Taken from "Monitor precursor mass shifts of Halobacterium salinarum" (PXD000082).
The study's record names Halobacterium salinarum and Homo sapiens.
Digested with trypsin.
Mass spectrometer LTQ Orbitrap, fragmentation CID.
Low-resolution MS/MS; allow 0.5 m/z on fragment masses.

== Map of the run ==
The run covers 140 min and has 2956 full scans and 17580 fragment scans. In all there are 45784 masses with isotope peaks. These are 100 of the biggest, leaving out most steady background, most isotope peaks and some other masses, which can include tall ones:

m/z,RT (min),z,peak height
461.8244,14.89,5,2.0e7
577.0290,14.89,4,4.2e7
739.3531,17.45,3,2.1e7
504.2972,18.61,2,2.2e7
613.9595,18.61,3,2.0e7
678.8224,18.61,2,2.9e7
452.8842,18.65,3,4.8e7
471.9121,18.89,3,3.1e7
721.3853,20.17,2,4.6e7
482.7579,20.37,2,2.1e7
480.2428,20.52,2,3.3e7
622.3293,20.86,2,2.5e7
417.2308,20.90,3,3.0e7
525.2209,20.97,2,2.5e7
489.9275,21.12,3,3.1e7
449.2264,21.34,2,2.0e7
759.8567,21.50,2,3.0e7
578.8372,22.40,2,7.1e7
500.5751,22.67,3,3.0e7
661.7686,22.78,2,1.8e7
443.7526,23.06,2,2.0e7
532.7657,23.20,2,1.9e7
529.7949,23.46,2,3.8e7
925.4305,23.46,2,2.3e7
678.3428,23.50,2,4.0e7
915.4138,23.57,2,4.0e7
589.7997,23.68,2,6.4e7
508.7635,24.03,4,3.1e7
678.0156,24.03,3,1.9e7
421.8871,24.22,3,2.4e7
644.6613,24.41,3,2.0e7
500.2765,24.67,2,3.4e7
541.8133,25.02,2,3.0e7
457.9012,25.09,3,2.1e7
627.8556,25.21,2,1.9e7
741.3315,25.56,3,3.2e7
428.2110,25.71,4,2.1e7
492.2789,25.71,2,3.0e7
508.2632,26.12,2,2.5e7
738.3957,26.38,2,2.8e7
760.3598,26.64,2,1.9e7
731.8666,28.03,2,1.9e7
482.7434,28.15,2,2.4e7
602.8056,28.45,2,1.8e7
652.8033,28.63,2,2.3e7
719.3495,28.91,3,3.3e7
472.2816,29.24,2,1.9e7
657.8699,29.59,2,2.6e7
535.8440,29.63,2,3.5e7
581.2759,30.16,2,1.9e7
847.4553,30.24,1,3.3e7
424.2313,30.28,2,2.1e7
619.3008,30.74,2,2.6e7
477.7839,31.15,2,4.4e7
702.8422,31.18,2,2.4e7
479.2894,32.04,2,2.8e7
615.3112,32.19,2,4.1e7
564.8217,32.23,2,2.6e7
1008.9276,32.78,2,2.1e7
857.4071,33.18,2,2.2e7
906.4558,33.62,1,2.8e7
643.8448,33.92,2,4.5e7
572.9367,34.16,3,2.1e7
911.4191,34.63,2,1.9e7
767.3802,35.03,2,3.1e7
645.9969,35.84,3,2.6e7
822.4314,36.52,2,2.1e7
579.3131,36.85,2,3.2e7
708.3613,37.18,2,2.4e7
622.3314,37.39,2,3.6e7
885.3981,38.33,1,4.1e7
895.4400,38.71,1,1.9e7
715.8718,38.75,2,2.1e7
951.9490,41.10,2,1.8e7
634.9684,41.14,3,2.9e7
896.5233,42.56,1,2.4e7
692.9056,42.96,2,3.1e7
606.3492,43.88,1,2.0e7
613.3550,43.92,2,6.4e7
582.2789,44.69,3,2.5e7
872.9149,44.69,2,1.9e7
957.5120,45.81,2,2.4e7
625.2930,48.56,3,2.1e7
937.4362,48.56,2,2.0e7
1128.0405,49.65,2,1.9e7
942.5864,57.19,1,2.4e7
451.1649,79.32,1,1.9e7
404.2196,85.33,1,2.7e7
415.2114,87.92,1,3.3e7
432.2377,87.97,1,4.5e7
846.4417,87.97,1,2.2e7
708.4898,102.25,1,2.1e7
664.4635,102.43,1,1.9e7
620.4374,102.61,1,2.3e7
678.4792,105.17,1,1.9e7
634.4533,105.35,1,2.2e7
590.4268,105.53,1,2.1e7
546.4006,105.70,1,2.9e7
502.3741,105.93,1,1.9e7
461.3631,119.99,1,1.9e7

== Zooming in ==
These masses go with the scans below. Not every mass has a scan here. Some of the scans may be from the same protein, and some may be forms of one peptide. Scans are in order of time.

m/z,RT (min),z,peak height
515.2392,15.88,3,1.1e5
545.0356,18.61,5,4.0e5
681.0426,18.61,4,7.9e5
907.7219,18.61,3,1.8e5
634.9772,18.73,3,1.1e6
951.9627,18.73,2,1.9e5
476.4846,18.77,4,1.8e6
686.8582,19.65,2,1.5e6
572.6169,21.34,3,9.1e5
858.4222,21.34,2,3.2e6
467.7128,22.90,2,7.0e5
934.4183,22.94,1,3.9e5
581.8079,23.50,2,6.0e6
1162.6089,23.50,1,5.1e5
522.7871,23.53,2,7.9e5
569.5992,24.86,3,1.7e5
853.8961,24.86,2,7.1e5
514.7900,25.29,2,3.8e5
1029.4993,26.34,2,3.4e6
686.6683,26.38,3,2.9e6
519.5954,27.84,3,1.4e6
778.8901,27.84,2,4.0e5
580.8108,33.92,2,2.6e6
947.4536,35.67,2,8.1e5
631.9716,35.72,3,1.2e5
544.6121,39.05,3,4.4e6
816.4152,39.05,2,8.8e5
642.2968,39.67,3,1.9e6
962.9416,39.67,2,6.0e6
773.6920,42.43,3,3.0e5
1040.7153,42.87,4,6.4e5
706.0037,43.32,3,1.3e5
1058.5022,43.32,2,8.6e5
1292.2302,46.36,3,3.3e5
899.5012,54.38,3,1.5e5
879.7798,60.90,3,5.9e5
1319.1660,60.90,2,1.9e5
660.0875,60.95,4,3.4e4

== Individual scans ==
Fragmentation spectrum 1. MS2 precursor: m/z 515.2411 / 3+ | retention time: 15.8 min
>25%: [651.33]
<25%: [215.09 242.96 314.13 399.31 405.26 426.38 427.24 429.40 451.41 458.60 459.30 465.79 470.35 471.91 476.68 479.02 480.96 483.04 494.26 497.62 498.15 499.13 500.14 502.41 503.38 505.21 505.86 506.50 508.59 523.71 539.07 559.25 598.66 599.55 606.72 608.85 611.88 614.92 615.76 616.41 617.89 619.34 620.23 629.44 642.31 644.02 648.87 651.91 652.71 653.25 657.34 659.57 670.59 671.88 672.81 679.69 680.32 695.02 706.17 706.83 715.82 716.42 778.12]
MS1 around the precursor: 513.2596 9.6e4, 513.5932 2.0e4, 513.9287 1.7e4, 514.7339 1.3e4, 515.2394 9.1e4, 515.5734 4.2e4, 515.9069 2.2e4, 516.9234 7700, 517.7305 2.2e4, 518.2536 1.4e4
Likeliest peptide: IEALAEDDHVEM[+15.9949]R (confident)
Peak identities: 215.09 -> a2 | 242.96 -> b2 | 459.30 -> y7²⁺ | 559.25 -> y9²⁺ | 611.88 -> b11²⁺ | 615.76 -> y10²⁺ | 642.31 -> y11-H2O²⁺ | 651.33 -> y11²⁺ | 706.83 -> y12-H2O²⁺ | 715.82 -> y12²⁺

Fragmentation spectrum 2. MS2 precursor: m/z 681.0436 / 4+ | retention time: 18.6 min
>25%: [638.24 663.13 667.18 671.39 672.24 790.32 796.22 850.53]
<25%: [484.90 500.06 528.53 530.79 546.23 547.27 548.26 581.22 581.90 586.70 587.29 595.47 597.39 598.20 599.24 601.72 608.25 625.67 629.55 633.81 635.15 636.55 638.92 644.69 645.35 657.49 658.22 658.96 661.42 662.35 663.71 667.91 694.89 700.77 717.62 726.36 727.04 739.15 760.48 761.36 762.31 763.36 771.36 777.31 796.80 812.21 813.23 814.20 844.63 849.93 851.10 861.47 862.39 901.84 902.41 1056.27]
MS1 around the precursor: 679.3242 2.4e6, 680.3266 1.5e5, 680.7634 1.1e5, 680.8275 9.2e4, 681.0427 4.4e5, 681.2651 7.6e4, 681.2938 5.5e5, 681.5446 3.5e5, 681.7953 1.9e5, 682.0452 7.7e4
Likeliest peptide: GDYGNDLGHNLIHGSDHEDEGANER (probable)
Peak identities: 546.23 -> y5 | 658.22 -> y12²⁺ or y6-NH3 | 663.13 -> y18³⁺ | 700.77 -> y19³⁺ | 727.04 -> y13²⁺ | 739.15 -> y20³⁺ or b21-H2O³⁺ | 777.31 -> y21³⁺ | 790.32 -> y7 | 796.22 -> y22³⁺ | 850.53 -> y23³⁺ | 901.84 -> b17²⁺

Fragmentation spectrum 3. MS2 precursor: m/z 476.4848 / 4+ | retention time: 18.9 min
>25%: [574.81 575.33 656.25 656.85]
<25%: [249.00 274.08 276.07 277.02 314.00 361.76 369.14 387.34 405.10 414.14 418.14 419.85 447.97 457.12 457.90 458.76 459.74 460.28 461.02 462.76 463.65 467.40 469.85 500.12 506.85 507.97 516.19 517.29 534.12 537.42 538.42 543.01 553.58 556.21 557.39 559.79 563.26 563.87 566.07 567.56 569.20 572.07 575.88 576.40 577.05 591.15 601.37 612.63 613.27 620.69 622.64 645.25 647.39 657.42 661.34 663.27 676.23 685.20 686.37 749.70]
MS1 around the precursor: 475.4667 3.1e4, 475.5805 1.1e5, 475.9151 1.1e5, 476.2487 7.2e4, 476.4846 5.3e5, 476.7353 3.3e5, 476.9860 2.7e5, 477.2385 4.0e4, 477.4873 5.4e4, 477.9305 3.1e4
Likeliest peptide: LLPHLHEDGVEEEETR (confident)
Peak identities: 276.07 -> y2 | 405.10 -> y3 | 534.12 -> y4 | 556.21 -> b10²⁺ or b5-H2O | 620.69 -> b11²⁺ | 656.25 -> y11-H2O²⁺ | 663.27 -> y5 | 685.20 -> b12²⁺

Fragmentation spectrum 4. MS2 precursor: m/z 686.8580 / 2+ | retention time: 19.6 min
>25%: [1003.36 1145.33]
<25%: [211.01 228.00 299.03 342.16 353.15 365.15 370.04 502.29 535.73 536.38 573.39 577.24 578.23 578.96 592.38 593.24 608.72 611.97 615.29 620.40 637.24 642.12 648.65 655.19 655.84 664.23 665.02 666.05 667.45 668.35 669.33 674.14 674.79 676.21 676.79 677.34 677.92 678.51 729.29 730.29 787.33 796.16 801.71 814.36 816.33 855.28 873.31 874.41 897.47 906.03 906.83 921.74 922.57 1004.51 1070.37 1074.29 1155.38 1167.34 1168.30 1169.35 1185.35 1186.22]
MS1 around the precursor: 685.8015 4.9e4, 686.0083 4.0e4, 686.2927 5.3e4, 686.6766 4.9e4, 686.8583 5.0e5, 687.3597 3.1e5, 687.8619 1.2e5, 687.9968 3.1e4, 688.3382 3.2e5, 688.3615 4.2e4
Likeliest peptide: VQAAPDDVPVYAK (confident)
Peak identities: 211.01 -> b2-NH3 | 228.00 -> b2 | 299.03 -> b3 | 342.16 -> a4 | 353.15 -> b4-NH3 | 370.04 -> b4 | 577.24 -> y5 | 578.23 -> y5+i | 637.24 -> y12²⁺ | 676.21 -> y6 | 796.16 -> b8 | 1003.36 -> y9 | 1004.51 -> y9+i | 1074.29 -> y10 | 1145.33 -> y11 | 1155.38 -> b11

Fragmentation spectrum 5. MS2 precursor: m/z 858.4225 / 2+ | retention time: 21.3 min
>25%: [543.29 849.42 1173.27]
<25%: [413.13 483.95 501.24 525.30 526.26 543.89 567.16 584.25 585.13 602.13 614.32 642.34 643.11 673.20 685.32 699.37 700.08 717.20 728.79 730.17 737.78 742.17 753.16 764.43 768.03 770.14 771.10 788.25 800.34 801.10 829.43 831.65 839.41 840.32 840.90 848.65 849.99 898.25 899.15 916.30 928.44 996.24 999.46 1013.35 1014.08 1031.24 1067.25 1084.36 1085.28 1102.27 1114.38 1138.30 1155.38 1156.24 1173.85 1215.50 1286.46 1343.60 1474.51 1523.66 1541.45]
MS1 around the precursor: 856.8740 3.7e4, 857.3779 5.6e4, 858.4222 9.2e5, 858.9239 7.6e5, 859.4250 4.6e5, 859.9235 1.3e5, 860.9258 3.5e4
Likeliest peptide: QLMGATDAQDAAPGTIR (confident)
Peak identities: 413.13 -> b4-NH3 | 525.30 -> y5-H2O | 543.29 -> y5 | 584.25 -> b6-H2O | 614.32 -> y6 | 685.32 -> y7 | 699.37 -> b7-H2O | 717.20 -> b7 | 737.78 -> y15²⁺ | 770.14 -> b8-H2O | 788.25 -> b8 | 800.34 -> y8 | 849.42 -> precursor-H2O²⁺ | 898.25 -> b9-H2O | 899.15 -> b9-H2O+i | 916.30 -> b9 | 928.44 -> y9 | 999.46 -> y10 | 1013.35 -> b10-H2O | 1031.24 -> b10 | 1084.36 -> b11-H2O | 1085.28 -> b11-NH3 | 1102.27 -> b11 | 1114.38 -> y11 | 1155.38 -> b12-H2O | 1156.24 -> b12-H2O+i | 1173.27 -> b12 | 1215.50 -> y12 | 1286.46 -> y13 | 1343.60 -> y14 | 1474.51 -> y15 | 1523.66 -> b16-H2O

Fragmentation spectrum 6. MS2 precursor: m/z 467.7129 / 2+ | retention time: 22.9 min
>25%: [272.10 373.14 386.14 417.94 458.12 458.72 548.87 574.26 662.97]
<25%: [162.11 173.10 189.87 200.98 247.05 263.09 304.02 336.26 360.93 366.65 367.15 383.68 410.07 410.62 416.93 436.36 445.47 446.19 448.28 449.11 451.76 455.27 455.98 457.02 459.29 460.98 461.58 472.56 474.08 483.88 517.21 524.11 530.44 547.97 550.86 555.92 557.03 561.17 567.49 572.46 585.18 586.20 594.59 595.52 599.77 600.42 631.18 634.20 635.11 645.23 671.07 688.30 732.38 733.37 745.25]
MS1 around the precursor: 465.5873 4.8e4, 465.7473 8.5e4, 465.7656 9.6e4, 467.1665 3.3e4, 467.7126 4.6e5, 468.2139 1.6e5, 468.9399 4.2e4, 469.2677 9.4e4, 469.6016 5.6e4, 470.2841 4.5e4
Likeliest peptide: [+42.0106]-FGGGGMNPR (confident)
Peak identities: 162.11 -> a1 | 189.87 -> b1 | 247.05 -> b2 | 272.10 -> y2 | 304.02 -> b3 | 360.93 -> b4 | 373.14 -> y8²⁺ | 386.14 -> y3 | 417.94 -> b5 | 458.72 -> precursor-H2O²⁺ | 517.21 -> y4 | 574.26 -> y5 | 631.18 -> y6 | 645.23 -> b7-H2O | 662.97 -> b7 | 688.30 -> y7 | 745.25 -> y8

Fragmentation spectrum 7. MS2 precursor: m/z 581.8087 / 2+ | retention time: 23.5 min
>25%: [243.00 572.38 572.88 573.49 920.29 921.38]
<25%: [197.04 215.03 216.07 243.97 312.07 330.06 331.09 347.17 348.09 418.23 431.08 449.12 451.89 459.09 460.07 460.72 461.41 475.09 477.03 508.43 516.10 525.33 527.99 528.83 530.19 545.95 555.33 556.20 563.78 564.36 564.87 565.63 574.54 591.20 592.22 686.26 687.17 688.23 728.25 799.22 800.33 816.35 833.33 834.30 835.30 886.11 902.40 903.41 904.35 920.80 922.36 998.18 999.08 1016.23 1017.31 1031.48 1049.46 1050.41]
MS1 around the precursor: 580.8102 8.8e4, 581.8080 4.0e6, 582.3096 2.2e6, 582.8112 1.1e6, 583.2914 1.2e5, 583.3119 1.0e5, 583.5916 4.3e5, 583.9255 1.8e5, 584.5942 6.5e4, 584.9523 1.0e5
Likeliest peptide: LESFNPGASIK (confident)
Peak identities: 215.03 -> a2 | 243.00 -> b2 | 347.17 -> y3 | 459.09 -> b4-H2O | 460.72 -> y9²⁺ | 477.03 -> b4 | 525.33 -> y10²⁺ | 572.38 -> y6 | 572.88 -> precursor-H2O²⁺ | 591.20 -> b5 | 686.26 -> y7 | 687.17 -> y7+i | 799.22 -> b8-NH3 | 800.33 -> b8-NH3+i | 833.33 -> y8 | 834.30 -> y8+i | 902.40 -> y9-H2O | 920.29 -> y9 | 1049.46 -> y10 | 1050.41 -> y10+i

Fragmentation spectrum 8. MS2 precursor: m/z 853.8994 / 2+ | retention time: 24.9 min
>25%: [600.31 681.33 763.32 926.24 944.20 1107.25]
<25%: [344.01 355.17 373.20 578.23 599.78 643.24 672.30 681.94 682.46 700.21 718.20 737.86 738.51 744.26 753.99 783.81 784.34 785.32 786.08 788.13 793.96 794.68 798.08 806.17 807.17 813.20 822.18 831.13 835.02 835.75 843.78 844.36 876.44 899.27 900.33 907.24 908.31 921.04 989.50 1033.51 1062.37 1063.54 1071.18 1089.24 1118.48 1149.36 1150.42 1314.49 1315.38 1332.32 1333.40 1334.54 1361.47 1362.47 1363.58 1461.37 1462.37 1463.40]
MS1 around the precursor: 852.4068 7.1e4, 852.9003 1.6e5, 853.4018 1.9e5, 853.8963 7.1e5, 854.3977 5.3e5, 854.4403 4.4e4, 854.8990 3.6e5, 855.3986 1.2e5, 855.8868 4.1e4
Likeliest peptide: EADGSEELLYPQEAR (confident)
Peak identities: 355.17 -> b4-H2O | 600.31 -> y5 | 700.21 -> b7-H2O | 718.20 -> b7 | 763.32 -> y6 | 813.20 -> b8-H2O | 831.13 -> b8 | 876.44 -> y7 | 926.24 -> b9-H2O | 944.20 -> b9 | 989.50 -> y8 | 1089.24 -> b10-H2O | 1107.25 -> b10 | 1118.48 -> y9 | 1314.49 -> b12-H2O | 1332.32 -> b12 | 1333.40 -> b12+i | 1461.37 -> b13 | 1462.37 -> b13+i

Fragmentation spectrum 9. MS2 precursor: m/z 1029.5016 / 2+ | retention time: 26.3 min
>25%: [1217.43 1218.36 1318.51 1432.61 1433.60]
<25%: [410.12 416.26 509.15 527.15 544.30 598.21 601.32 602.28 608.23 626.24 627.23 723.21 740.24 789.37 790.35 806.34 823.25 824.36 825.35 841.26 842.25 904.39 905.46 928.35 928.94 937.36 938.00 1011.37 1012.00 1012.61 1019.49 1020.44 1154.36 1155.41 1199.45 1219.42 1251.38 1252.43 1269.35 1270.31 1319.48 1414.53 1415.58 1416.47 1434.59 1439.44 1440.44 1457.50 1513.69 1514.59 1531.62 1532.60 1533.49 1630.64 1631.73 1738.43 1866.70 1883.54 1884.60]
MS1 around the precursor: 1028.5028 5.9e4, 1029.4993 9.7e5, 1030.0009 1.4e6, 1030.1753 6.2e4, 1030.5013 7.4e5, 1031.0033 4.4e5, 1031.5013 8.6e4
Likeliest peptide: ALGADVVNTPTDDGMGGAIQR (confident)
Peak identities: 410.12 -> b5-H2O | 416.26 -> y3 | 509.15 -> b6-H2O | 527.15 -> b6 | 544.30 -> y5 | 598.21 -> a7 | 601.32 -> y6 | 602.28 -> y6+i | 608.23 -> b7-H2O | 626.24 -> b7 | 627.23 -> b7+i | 723.21 -> b8-NH3 | 740.24 -> b8 | 789.37 -> y8 | 790.35 -> y8+i | 823.25 -> b9-H2O | 824.36 -> b9-NH3 | 825.35 -> b9-NH3+i | 841.26 -> b9 | 842.25 -> b9+i | 904.39 -> y9 | 905.46 -> y9+i | 928.35 -> y19-H2O²⁺ | 937.36 -> y19²⁺ | 1011.37 -> a11 | 1019.49 -> y10 | 1020.44 -> precursor-H2O²⁺ | 1154.36 -> b12 | 1155.41 -> b12+i | 1199.45 -> y12-H2O | 1217.43 -> y12 | 1218.36 -> y12+i | 1251.38 -> b13-H2O | 1269.35 -> b13 | 1270.31 -> b13+i | 1318.51 -> y13 | 1319.48 -> y13+i | 1414.53 -> y14-H2O | 1415.58 -> y14-NH3 | 1416.47 -> y14-NH3+i | 1432.61 -> y14 | 1433.60 -> y14+i | 1439.44 -> b15-H2O | 1440.44 -> b15-NH3 | 1457.50 -> b15 | 1513.69 -> y15-H2O | 1531.62 -> y15 | 1532.60 -> y15+i | 1630.64 -> y16 | 1631.73 -> y16+i | 1866.70 -> b20-NH3

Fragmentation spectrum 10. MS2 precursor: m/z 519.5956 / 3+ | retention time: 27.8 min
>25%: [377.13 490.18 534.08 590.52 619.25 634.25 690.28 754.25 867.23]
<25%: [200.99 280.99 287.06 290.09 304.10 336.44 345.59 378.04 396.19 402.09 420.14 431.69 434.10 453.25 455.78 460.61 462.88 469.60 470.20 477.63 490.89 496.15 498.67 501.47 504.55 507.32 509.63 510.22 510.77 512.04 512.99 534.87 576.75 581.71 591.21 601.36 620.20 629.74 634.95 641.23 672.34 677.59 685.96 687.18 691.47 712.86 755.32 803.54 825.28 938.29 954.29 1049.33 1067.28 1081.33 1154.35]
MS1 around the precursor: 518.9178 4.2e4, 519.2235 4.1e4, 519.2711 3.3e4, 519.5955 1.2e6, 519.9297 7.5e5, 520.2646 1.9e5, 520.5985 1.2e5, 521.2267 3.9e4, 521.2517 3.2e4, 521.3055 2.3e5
Likeliest peptide: ITHDMGVIAEISDR (confident)
Peak identities: 290.09 -> y2 | 345.59 -> y6²⁺ | 377.13 -> y3 | 378.04 -> y3+i | 402.09 -> y7²⁺ | 434.10 -> b8²⁺ | 469.60 -> b9²⁺ | 490.18 -> y4 | 534.08 -> b10²⁺ | 590.52 -> b11²⁺ | 619.25 -> y5 | 620.20 -> y5+i | 634.25 -> b12²⁺ | 690.28 -> y6 | 691.47 -> y6+i | 754.25 -> b7 | 755.32 -> b7+i | 867.23 -> b8 | 938.29 -> b9

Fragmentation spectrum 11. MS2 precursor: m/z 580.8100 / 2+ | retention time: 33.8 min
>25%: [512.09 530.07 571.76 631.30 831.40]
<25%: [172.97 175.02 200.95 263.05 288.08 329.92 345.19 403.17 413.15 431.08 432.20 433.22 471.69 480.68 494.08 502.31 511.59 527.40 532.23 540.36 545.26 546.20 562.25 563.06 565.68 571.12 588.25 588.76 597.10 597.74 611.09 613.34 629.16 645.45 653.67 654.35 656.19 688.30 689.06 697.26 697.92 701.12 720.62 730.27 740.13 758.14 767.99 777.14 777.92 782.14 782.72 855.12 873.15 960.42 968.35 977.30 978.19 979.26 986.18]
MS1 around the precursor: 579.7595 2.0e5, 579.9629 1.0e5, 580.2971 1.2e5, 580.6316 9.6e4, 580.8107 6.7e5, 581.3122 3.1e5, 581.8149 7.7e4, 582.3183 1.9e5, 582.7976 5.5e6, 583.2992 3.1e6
Likeliest peptide: SLETVVEDIR (confident)
Peak identities: 172.97 -> a2 | 175.02 -> y1 | 200.95 -> b2 | 288.08 -> y2 | 329.92 -> b3 | 403.17 -> y3 | 413.15 -> b4-H2O | 431.08 -> b4 | 480.68 -> y8²⁺ | 512.09 -> b5-H2O | 530.07 -> b5 | 532.23 -> y4 | 571.76 -> precursor-H2O²⁺ | 611.09 -> b6-H2O | 613.34 -> y5-H2O | 629.16 -> b6 | 631.30 -> y5 | 730.27 -> y6 | 740.13 -> b7-H2O | 758.14 -> b7 | 831.40 -> y7 | 960.42 -> y8 | 968.35 -> b9-H2O

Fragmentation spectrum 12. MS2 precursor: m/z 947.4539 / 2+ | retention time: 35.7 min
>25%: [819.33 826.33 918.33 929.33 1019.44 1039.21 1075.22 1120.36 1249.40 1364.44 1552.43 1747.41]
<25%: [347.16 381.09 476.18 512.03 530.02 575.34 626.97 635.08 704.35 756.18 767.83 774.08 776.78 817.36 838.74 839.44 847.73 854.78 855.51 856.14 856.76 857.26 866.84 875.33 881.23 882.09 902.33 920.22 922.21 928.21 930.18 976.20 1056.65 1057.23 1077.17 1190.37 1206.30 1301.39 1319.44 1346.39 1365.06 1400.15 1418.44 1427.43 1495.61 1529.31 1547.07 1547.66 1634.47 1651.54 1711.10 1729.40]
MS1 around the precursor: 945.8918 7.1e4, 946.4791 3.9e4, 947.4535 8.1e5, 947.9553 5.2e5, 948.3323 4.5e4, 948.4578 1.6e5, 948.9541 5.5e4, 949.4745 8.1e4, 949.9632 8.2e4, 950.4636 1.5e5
Likeliest peptide: ELVGMDETTVDEVESIK (confident)
Peak identities: 347.16 -> y3 | 381.09 -> b4-H2O | 476.18 -> y4 | 512.03 -> b5-H2O | 530.02 -> b5 | 575.34 -> y5 | 626.97 -> b6-H2O | 704.35 -> y6 | 756.18 -> b7-H2O | 767.83 -> y14-H2O²⁺ | 774.08 -> b7 | 776.78 -> y14²⁺ | 817.36 -> y15-H2O²⁺ | 819.33 -> y7 | 826.33 -> y15²⁺ | 857.26 -> b8-H2O | 875.33 -> b8 | 918.33 -> y8 | 976.20 -> b9 | 1019.44 -> y9 | 1057.23 -> b10-H2O | 1075.22 -> b10 | 1120.36 -> y10 | 1190.37 -> b11 | 1249.40 -> y11 | 1301.39 -> b12-H2O | 1319.44 -> b12 | 1346.39 -> y12-H2O | 1364.44 -> y12 | 1418.44 -> b13 | 1495.61 -> y13 | 1529.31 -> b14-H2O | 1547.66 -> b14 | 1552.43 -> y14 | 1651.54 -> y15 | 1729.40 -> b16-H2O | 1747.41 -> b16

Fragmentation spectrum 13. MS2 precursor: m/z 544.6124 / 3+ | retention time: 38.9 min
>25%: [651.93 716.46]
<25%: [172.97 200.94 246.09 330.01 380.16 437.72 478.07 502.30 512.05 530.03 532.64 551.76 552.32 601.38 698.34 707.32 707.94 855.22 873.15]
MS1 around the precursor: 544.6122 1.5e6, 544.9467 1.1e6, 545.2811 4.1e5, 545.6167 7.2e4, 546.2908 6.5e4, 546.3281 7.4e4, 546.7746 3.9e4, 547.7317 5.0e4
Against scan 11, the neutral mass is about 471.21 Da heavier. Recurring here: that scan's b2, b3 and b5. Moved by the same mass, divided by the ion's charge: scan 11's y8²⁺ to 716.46 (y12²⁺ here).
Likeliest peptide: SLETVVEDIRDEAR (confident)
Peak identities: 172.97 -> a2 | 200.94 -> b2 | 246.09 -> y2 | 330.01 -> b3 | 380.16 -> y6²⁺ or b7²⁺ | 437.72 -> y7²⁺ | 502.30 -> y8²⁺ | 512.05 -> b5-H2O | 530.03 -> b5 | 551.76 -> y9²⁺ | 601.38 -> y10²⁺ | 651.93 -> y11²⁺ | 707.32 -> y12-H2O²⁺ | 716.46 -> y12²⁺ | 855.22 -> b8-H2O | 873.15 -> b8

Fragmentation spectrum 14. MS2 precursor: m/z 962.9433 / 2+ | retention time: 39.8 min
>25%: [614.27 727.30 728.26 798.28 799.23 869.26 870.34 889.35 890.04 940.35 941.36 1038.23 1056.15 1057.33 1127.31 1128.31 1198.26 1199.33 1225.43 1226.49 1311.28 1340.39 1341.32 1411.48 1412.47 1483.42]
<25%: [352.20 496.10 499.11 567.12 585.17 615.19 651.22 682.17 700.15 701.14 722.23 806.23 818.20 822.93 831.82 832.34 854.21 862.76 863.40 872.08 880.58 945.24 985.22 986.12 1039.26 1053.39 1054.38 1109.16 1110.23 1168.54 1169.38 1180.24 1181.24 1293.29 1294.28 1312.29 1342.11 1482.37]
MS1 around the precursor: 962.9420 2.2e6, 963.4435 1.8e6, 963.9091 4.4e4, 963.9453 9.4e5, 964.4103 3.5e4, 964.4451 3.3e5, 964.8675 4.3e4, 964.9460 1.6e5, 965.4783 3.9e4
Likeliest peptide: EALEAADGDLAAAIDHVDE (confident)
Peak identities: 496.10 -> b5-H2O | 499.11 -> y4 | 567.12 -> b6-H2O | 585.17 -> b6 | 614.27 -> y5 | 615.19 -> y5+i | 682.17 -> b7-H2O | 700.15 -> b7 | 701.14 -> b7+i | 727.30 -> y6 | 728.26 -> y6+i | 798.28 -> y7 | 799.23 -> y7+i | 806.23 -> y16²⁺ | 831.82 -> b17²⁺ | 854.21 -> b9-H2O | 862.76 -> y17²⁺ | 869.26 -> y8 | 870.34 -> y8+i | 872.08 -> b9 | 889.35 -> b18²⁺ or y18-H2O²⁺ | 940.35 -> y9 | 941.36 -> y9+i | 985.22 -> b10 | 1053.39 -> y10 | 1054.38 -> y10+i | 1056.15 -> b11 | 1057.33 -> b11+i | 1127.31 -> b12 | 1128.31 -> b12+i | 1168.54 -> y11 | 1198.26 -> b13 | 1199.33 -> b13+i | 1225.43 -> y12 | 1226.49 -> y12+i | 1340.39 -> y13 | 1411.48 -> y14 | 1412.47 -> y14+i | 1482.37 -> y15

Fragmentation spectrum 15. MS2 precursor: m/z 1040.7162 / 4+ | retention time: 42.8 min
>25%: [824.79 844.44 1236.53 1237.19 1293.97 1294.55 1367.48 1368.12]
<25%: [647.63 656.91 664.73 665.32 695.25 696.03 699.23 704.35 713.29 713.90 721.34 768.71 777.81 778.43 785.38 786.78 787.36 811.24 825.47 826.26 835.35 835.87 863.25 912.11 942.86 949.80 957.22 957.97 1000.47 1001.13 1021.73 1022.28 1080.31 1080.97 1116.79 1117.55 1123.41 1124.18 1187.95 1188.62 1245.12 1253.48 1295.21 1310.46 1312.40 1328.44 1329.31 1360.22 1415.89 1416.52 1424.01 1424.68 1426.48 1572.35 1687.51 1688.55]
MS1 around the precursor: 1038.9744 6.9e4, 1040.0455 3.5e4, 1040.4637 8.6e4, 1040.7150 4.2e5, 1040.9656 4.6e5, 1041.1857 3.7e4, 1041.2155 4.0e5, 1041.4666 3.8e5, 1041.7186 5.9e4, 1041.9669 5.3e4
Likeliest peptide: TEGIGTHDPSTSELFDPEFVDDVTQIPDEDTHAEMQR as its M+1 isotope (confident)
Peak identities: 656.91 -> b13²⁺ | 664.73 -> y11²⁺ | 704.35 -> b14-H2O²⁺ | 713.29 -> b14²⁺ | 721.34 -> y12²⁺ | 785.38 -> y13²⁺ | 811.24 -> b8 | 824.79 -> y21³⁺ | 835.87 -> y14²⁺ | 844.44 -> b16²⁺ | 949.80 -> y24³⁺ | 1000.47 -> y17²⁺ | 1123.41 -> y19²⁺ | 1187.95 -> y20²⁺ | 1236.53 -> y21²⁺ | 1245.12 -> b23²⁺ | 1293.97 -> y22²⁺ | 1328.44 -> y11 | 1329.31 -> y11+i | 1367.48 -> y23²⁺ | 1424.01 -> y24²⁺ | 1687.51 -> b16 | 1688.55 -> b16+i

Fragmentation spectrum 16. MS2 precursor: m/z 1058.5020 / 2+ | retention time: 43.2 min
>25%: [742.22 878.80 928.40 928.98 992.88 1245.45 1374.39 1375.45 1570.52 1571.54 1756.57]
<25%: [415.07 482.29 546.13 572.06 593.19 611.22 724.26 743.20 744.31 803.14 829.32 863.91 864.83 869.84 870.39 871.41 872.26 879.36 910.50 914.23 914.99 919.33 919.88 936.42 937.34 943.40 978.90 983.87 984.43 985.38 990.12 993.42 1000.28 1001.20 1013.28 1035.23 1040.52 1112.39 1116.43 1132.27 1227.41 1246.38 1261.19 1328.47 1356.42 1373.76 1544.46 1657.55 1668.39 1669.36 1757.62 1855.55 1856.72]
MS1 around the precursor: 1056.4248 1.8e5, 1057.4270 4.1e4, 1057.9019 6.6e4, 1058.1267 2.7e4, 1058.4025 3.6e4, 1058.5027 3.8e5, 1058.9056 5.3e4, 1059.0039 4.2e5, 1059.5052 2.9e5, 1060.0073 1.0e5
Likeliest peptide: IETDIGDKEDEEPVWVEL (confident)
Peak identities: 546.13 -> y4 | 572.06 -> b5 | 611.22 -> b6-H2O | 724.26 -> y6-H2O | 742.22 -> y6 | 743.20 -> y6+i | 829.32 -> y14²⁺ | 871.41 -> y7 | 872.26 -> b8 | 878.80 -> b15²⁺ | 919.33 -> b16-H2O²⁺ | 928.40 -> b16²⁺ or y16-H2O²⁺ | 937.34 -> y16²⁺ | 983.87 -> b17-H2O²⁺ | 992.88 -> b17²⁺ or y17-H2O²⁺ | 1000.28 -> y8 | 1116.43 -> b10 | 1227.41 -> b11-H2O | 1245.45 -> b11 | 1246.38 -> b11+i | 1356.42 -> b12-H2O | 1374.39 -> b12 | 1375.45 -> b12+i | 1544.46 -> y13 | 1570.52 -> b14 | 1571.54 -> b14+i | 1657.55 -> y14 | 1756.57 -> b15 | 1757.62 -> b15+i | 1855.55 -> b16

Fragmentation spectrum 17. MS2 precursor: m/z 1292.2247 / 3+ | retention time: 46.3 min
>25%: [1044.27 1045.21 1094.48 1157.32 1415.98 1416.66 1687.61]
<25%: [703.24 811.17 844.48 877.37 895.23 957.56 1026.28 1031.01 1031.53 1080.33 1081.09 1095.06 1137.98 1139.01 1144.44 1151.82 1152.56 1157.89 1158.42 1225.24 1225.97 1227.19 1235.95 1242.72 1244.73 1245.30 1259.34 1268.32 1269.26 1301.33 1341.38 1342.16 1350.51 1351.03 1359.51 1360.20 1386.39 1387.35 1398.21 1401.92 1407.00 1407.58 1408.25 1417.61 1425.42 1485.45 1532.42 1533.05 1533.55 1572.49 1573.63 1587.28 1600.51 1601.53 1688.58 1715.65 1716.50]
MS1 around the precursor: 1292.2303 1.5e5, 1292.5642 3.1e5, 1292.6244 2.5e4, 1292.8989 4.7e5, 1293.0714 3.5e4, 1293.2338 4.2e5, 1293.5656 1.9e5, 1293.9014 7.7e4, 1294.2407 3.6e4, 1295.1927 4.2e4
Likeliest peptide: TEGIGTHDPSTSELFDPEFVDDVTQIPDEDTHAEM (probable)
Peak identities: 703.24 -> y6 | 811.17 -> b8 | 1026.28 -> y9-H2O | 1031.01 -> b19²⁺ | 1044.27 -> y9 | 1045.21 -> y9+i | 1080.33 -> b20²⁺ | 1094.48 -> y19²⁺ | 1137.98 -> b21²⁺ | 1151.82 -> y20²⁺ | 1157.32 -> y10 | 1242.72 -> b34³⁺ | 1245.30 -> b23²⁺ | 1350.51 -> b25-H2O²⁺ | 1359.51 -> b25²⁺ | 1386.39 -> y12 | 1387.35 -> y12+i | 1407.00 -> b26-H2O²⁺ | 1415.98 -> b26²⁺ | 1485.45 -> y13 | 1572.49 -> b15 | 1573.63 -> b15+i | 1600.51 -> y14 | 1601.53 -> y14+i | 1687.61 -> b16 | 1688.58 -> b16+i | 1715.65 -> y15 | 1716.50 -> y15+i

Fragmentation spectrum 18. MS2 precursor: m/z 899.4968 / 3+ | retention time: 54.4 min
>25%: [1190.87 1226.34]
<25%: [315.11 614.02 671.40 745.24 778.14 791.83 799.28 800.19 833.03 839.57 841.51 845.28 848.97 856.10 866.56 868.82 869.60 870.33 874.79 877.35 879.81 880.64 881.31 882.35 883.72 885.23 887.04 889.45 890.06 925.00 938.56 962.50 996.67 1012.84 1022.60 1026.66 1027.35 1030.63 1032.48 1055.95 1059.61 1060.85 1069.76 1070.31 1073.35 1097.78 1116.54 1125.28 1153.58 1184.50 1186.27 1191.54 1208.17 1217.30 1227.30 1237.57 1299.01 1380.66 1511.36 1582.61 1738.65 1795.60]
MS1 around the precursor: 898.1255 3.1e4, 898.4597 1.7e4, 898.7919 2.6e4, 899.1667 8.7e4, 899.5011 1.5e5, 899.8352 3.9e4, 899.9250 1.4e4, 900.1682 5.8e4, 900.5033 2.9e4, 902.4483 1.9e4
Likeliest peptide: AVDSAITSDAAAIIVIAGVGGATGSVIAPK as its M+1 isotope (probable)
Peak identities: 315.11 -> y3 | 671.40 -> y7 | 745.24 -> b8 | 791.83 -> b17²⁺ | 889.45 -> b20-H2O²⁺ | 962.50 -> b22²⁺ | 1012.84 -> b23²⁺ | 1032.48 -> b24-H2O²⁺ | 1070.31 -> y24²⁺ | 1073.35 -> b12 | 1153.58 -> y26-NH3²⁺ or y26-H2O²⁺ | 1184.50 -> y14 | 1186.27 -> b13 | 1190.87 -> b27²⁺ | 1226.34 -> b28²⁺ | 1380.66 -> b15-H2O | 1582.61 -> b17 | 1738.65 -> b19

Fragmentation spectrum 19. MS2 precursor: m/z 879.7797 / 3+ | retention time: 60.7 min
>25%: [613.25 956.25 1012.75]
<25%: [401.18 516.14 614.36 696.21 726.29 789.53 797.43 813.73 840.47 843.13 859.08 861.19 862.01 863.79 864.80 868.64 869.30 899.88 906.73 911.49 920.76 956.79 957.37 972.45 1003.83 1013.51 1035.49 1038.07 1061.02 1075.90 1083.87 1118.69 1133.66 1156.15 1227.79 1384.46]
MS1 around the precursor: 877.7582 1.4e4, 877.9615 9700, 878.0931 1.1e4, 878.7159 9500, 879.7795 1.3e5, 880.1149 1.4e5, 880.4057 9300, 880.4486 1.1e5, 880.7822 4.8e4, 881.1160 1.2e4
Likeliest peptide: GITGQEATDVAIDLLEDVAIPDPER (probable)
Peak identities: 613.25 -> y5 | 614.36 -> y5+i | 726.29 -> y6 | 797.43 -> y7 | 920.76 -> b18²⁺ | 956.25 -> b19²⁺ | 1003.83 -> b20-H2O²⁺ | 1012.75 -> b20²⁺

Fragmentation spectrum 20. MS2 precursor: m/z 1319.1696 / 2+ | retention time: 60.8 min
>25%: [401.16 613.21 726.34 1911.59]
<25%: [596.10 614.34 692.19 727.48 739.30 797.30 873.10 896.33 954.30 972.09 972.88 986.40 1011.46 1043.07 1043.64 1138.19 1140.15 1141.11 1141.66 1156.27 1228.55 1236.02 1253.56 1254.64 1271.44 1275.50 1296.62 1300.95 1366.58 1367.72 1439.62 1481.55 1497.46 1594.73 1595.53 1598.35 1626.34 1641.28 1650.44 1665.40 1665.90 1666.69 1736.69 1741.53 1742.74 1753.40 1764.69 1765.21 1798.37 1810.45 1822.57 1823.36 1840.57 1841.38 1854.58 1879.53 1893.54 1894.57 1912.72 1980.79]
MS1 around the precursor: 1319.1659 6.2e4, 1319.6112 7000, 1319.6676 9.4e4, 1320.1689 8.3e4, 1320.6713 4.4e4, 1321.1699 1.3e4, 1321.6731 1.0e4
The same neutral mass as scan 19, at another charge and at about the same time. Shared peaks include that scan's y5, y6 and y7.
Likeliest peptide: GITGQEATDVAIDLLEDVAIPDPER (confident)
Peak identities: 401.16 -> y3 | 613.21 -> y5 | 614.34 -> y5+i | 726.34 -> y6 | 727.48 -> y6+i | 797.30 -> y7 | 896.33 -> y8 | 954.30 -> b10-H2O | 1011.46 -> y9 | 1140.15 -> y10 | 1141.11 -> y10+i | 1156.27 -> b12 | 1271.44 -> b13 | 1366.58 -> y12 | 1367.72 -> y12+i | 1481.55 -> y13 | 1497.46 -> b15 | 1594.73 -> y14 | 1595.53 -> y14+i | 1665.90 -> y15 | 1741.53 -> b17 | 1764.69 -> y16 | 1822.57 -> b18-H2O | 1840.57 -> b18 | 1841.38 -> b18+i | 1911.59 -> b19 | 1912.72 -> b19+i | 1980.79 -> y18

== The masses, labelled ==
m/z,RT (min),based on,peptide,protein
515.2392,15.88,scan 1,IEALAEDDHVEM[+15.9949]R,ftsZ5
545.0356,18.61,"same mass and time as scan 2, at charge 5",GDYGNDLGHNLIHGSDHEDEGANER,ndk
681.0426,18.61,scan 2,GDYGNDLGHNLIHGSDHEDEGANER,ndk
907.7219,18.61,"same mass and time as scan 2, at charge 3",GDYGNDLGHNLIHGSDHEDEGANER,ndk
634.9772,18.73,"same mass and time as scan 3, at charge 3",LLPHLHEDGVEEEETR,rpo2N
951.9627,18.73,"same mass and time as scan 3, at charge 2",LLPHLHEDGVEEEETR,rpo2N
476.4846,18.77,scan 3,LLPHLHEDGVEEEETR,rpo2N
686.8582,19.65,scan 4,VQAAPDDVPVYAK,cysK1
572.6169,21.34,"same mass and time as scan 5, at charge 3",QLMGATDAQDAAPGTIR,ndk
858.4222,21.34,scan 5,QLMGATDAQDAAPGTIR,ndk
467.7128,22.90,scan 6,[+42.0106]-FGGGGMNPR,nac
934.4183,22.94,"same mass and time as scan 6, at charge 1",[+42.0106]-FGGGGMNPR,nac
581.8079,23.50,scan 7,LESFNPGASIK,cysK1
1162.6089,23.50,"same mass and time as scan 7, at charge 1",LESFNPGASIK,cysK1
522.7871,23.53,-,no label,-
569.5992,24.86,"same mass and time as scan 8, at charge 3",EADGSEELLYPQEAR,rpo2N
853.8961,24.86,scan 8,EADGSEELLYPQEAR,rpo2N
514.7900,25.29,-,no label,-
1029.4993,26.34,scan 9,ALGADVVNTPTDDGMGGAIQR,cysK1
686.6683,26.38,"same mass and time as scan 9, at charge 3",ALGADVVNTPTDDGMGGAIQR,cysK1
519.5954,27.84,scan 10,ITHDMGVIAEISDR,oppD2
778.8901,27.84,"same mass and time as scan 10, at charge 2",ITHDMGVIAEISDR,oppD2
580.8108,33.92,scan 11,SLETVVEDIR,atpE
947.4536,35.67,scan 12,ELVGMDETTVDEVESIK,ftsZ5
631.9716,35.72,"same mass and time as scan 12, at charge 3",ELVGMDETTVDEVESIK,ftsZ5
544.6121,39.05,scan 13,SLETVVEDIRDEAR,atpE
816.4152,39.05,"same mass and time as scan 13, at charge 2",SLETVVEDIRDEAR,atpE
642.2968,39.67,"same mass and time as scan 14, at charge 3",EALEAADGDLAAAIDHVDE,nac
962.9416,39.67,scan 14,EALEAADGDLAAAIDHVDE,nac
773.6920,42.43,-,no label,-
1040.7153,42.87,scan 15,TEGIGTHDPSTSELFDPEFVDDVTQIPDEDTHAEMQR as its M+1 isotope,cysK1
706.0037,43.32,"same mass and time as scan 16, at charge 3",IETDIGDKEDEEPVWVEL,rpo2N
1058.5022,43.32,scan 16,IETDIGDKEDEEPVWVEL,rpo2N
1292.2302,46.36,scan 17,TEGIGTHDPSTSELFDPEFVDDVTQIPDEDTHAEM,cysK1
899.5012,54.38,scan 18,AVDSAITSDAAAIIVIAGVGGATGSVIAPK as its M+1 isotope,ftsZ5
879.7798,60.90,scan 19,GITGQEATDVAIDLLEDVAIPDPER,oppD2
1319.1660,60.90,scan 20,GITGQEATDVAIDLLEDVAIPDPER,oppD2
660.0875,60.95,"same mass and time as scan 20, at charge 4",GITGQEATDVAIDLLEDVAIPDPER,oppD2

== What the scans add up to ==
- Scans 1, 12 and 18: 3 peptides of Tubulin-like protein CetZ (ftsZ5, Q9HHS0). These scans cover residues 74-86, 88-117 and 251-267 of its 361 residues.
- Scans 2 and 5: 2 peptides of Nucleoside diphosphate kinase (ndk, P61136). These scans cover residues 90-131 of its 161 residues.
- Scans 3, 8 and 16: 3 peptides of DNA-directed RNA polymerase subunit Rpo2N (rpo2N, P0CX04). These scans cover residues 45-62, 74-88 and 303-318 of its 523 residues.
- Scans 4, 7, 9, 15 and 17: 5 peptides of Cysteine synthase (cysK1, B0R3R8). These scans cover residues 23-46, 110-130 and 226-262 of its 326 residues.
- Scans 6 and 14: 2 peptides of Nascent polypeptide-associated complex protein (nac, Q9HS36). These scans cover residues 2-10 and 112-130 of its 130 residues.
- Scans 10, 19 and 20: 2 peptides of Nickel import system ATP-binding protein NikD (oppD2, Q9HMX2). These scans cover residues 137-161 and 226-239 of its 363 residues.
- Scans 11 and 13: 2 peptides of A-type ATP synthase subunit E (atpE, Q9HNE0). These scans cover residues 2-15 of its 195 residues.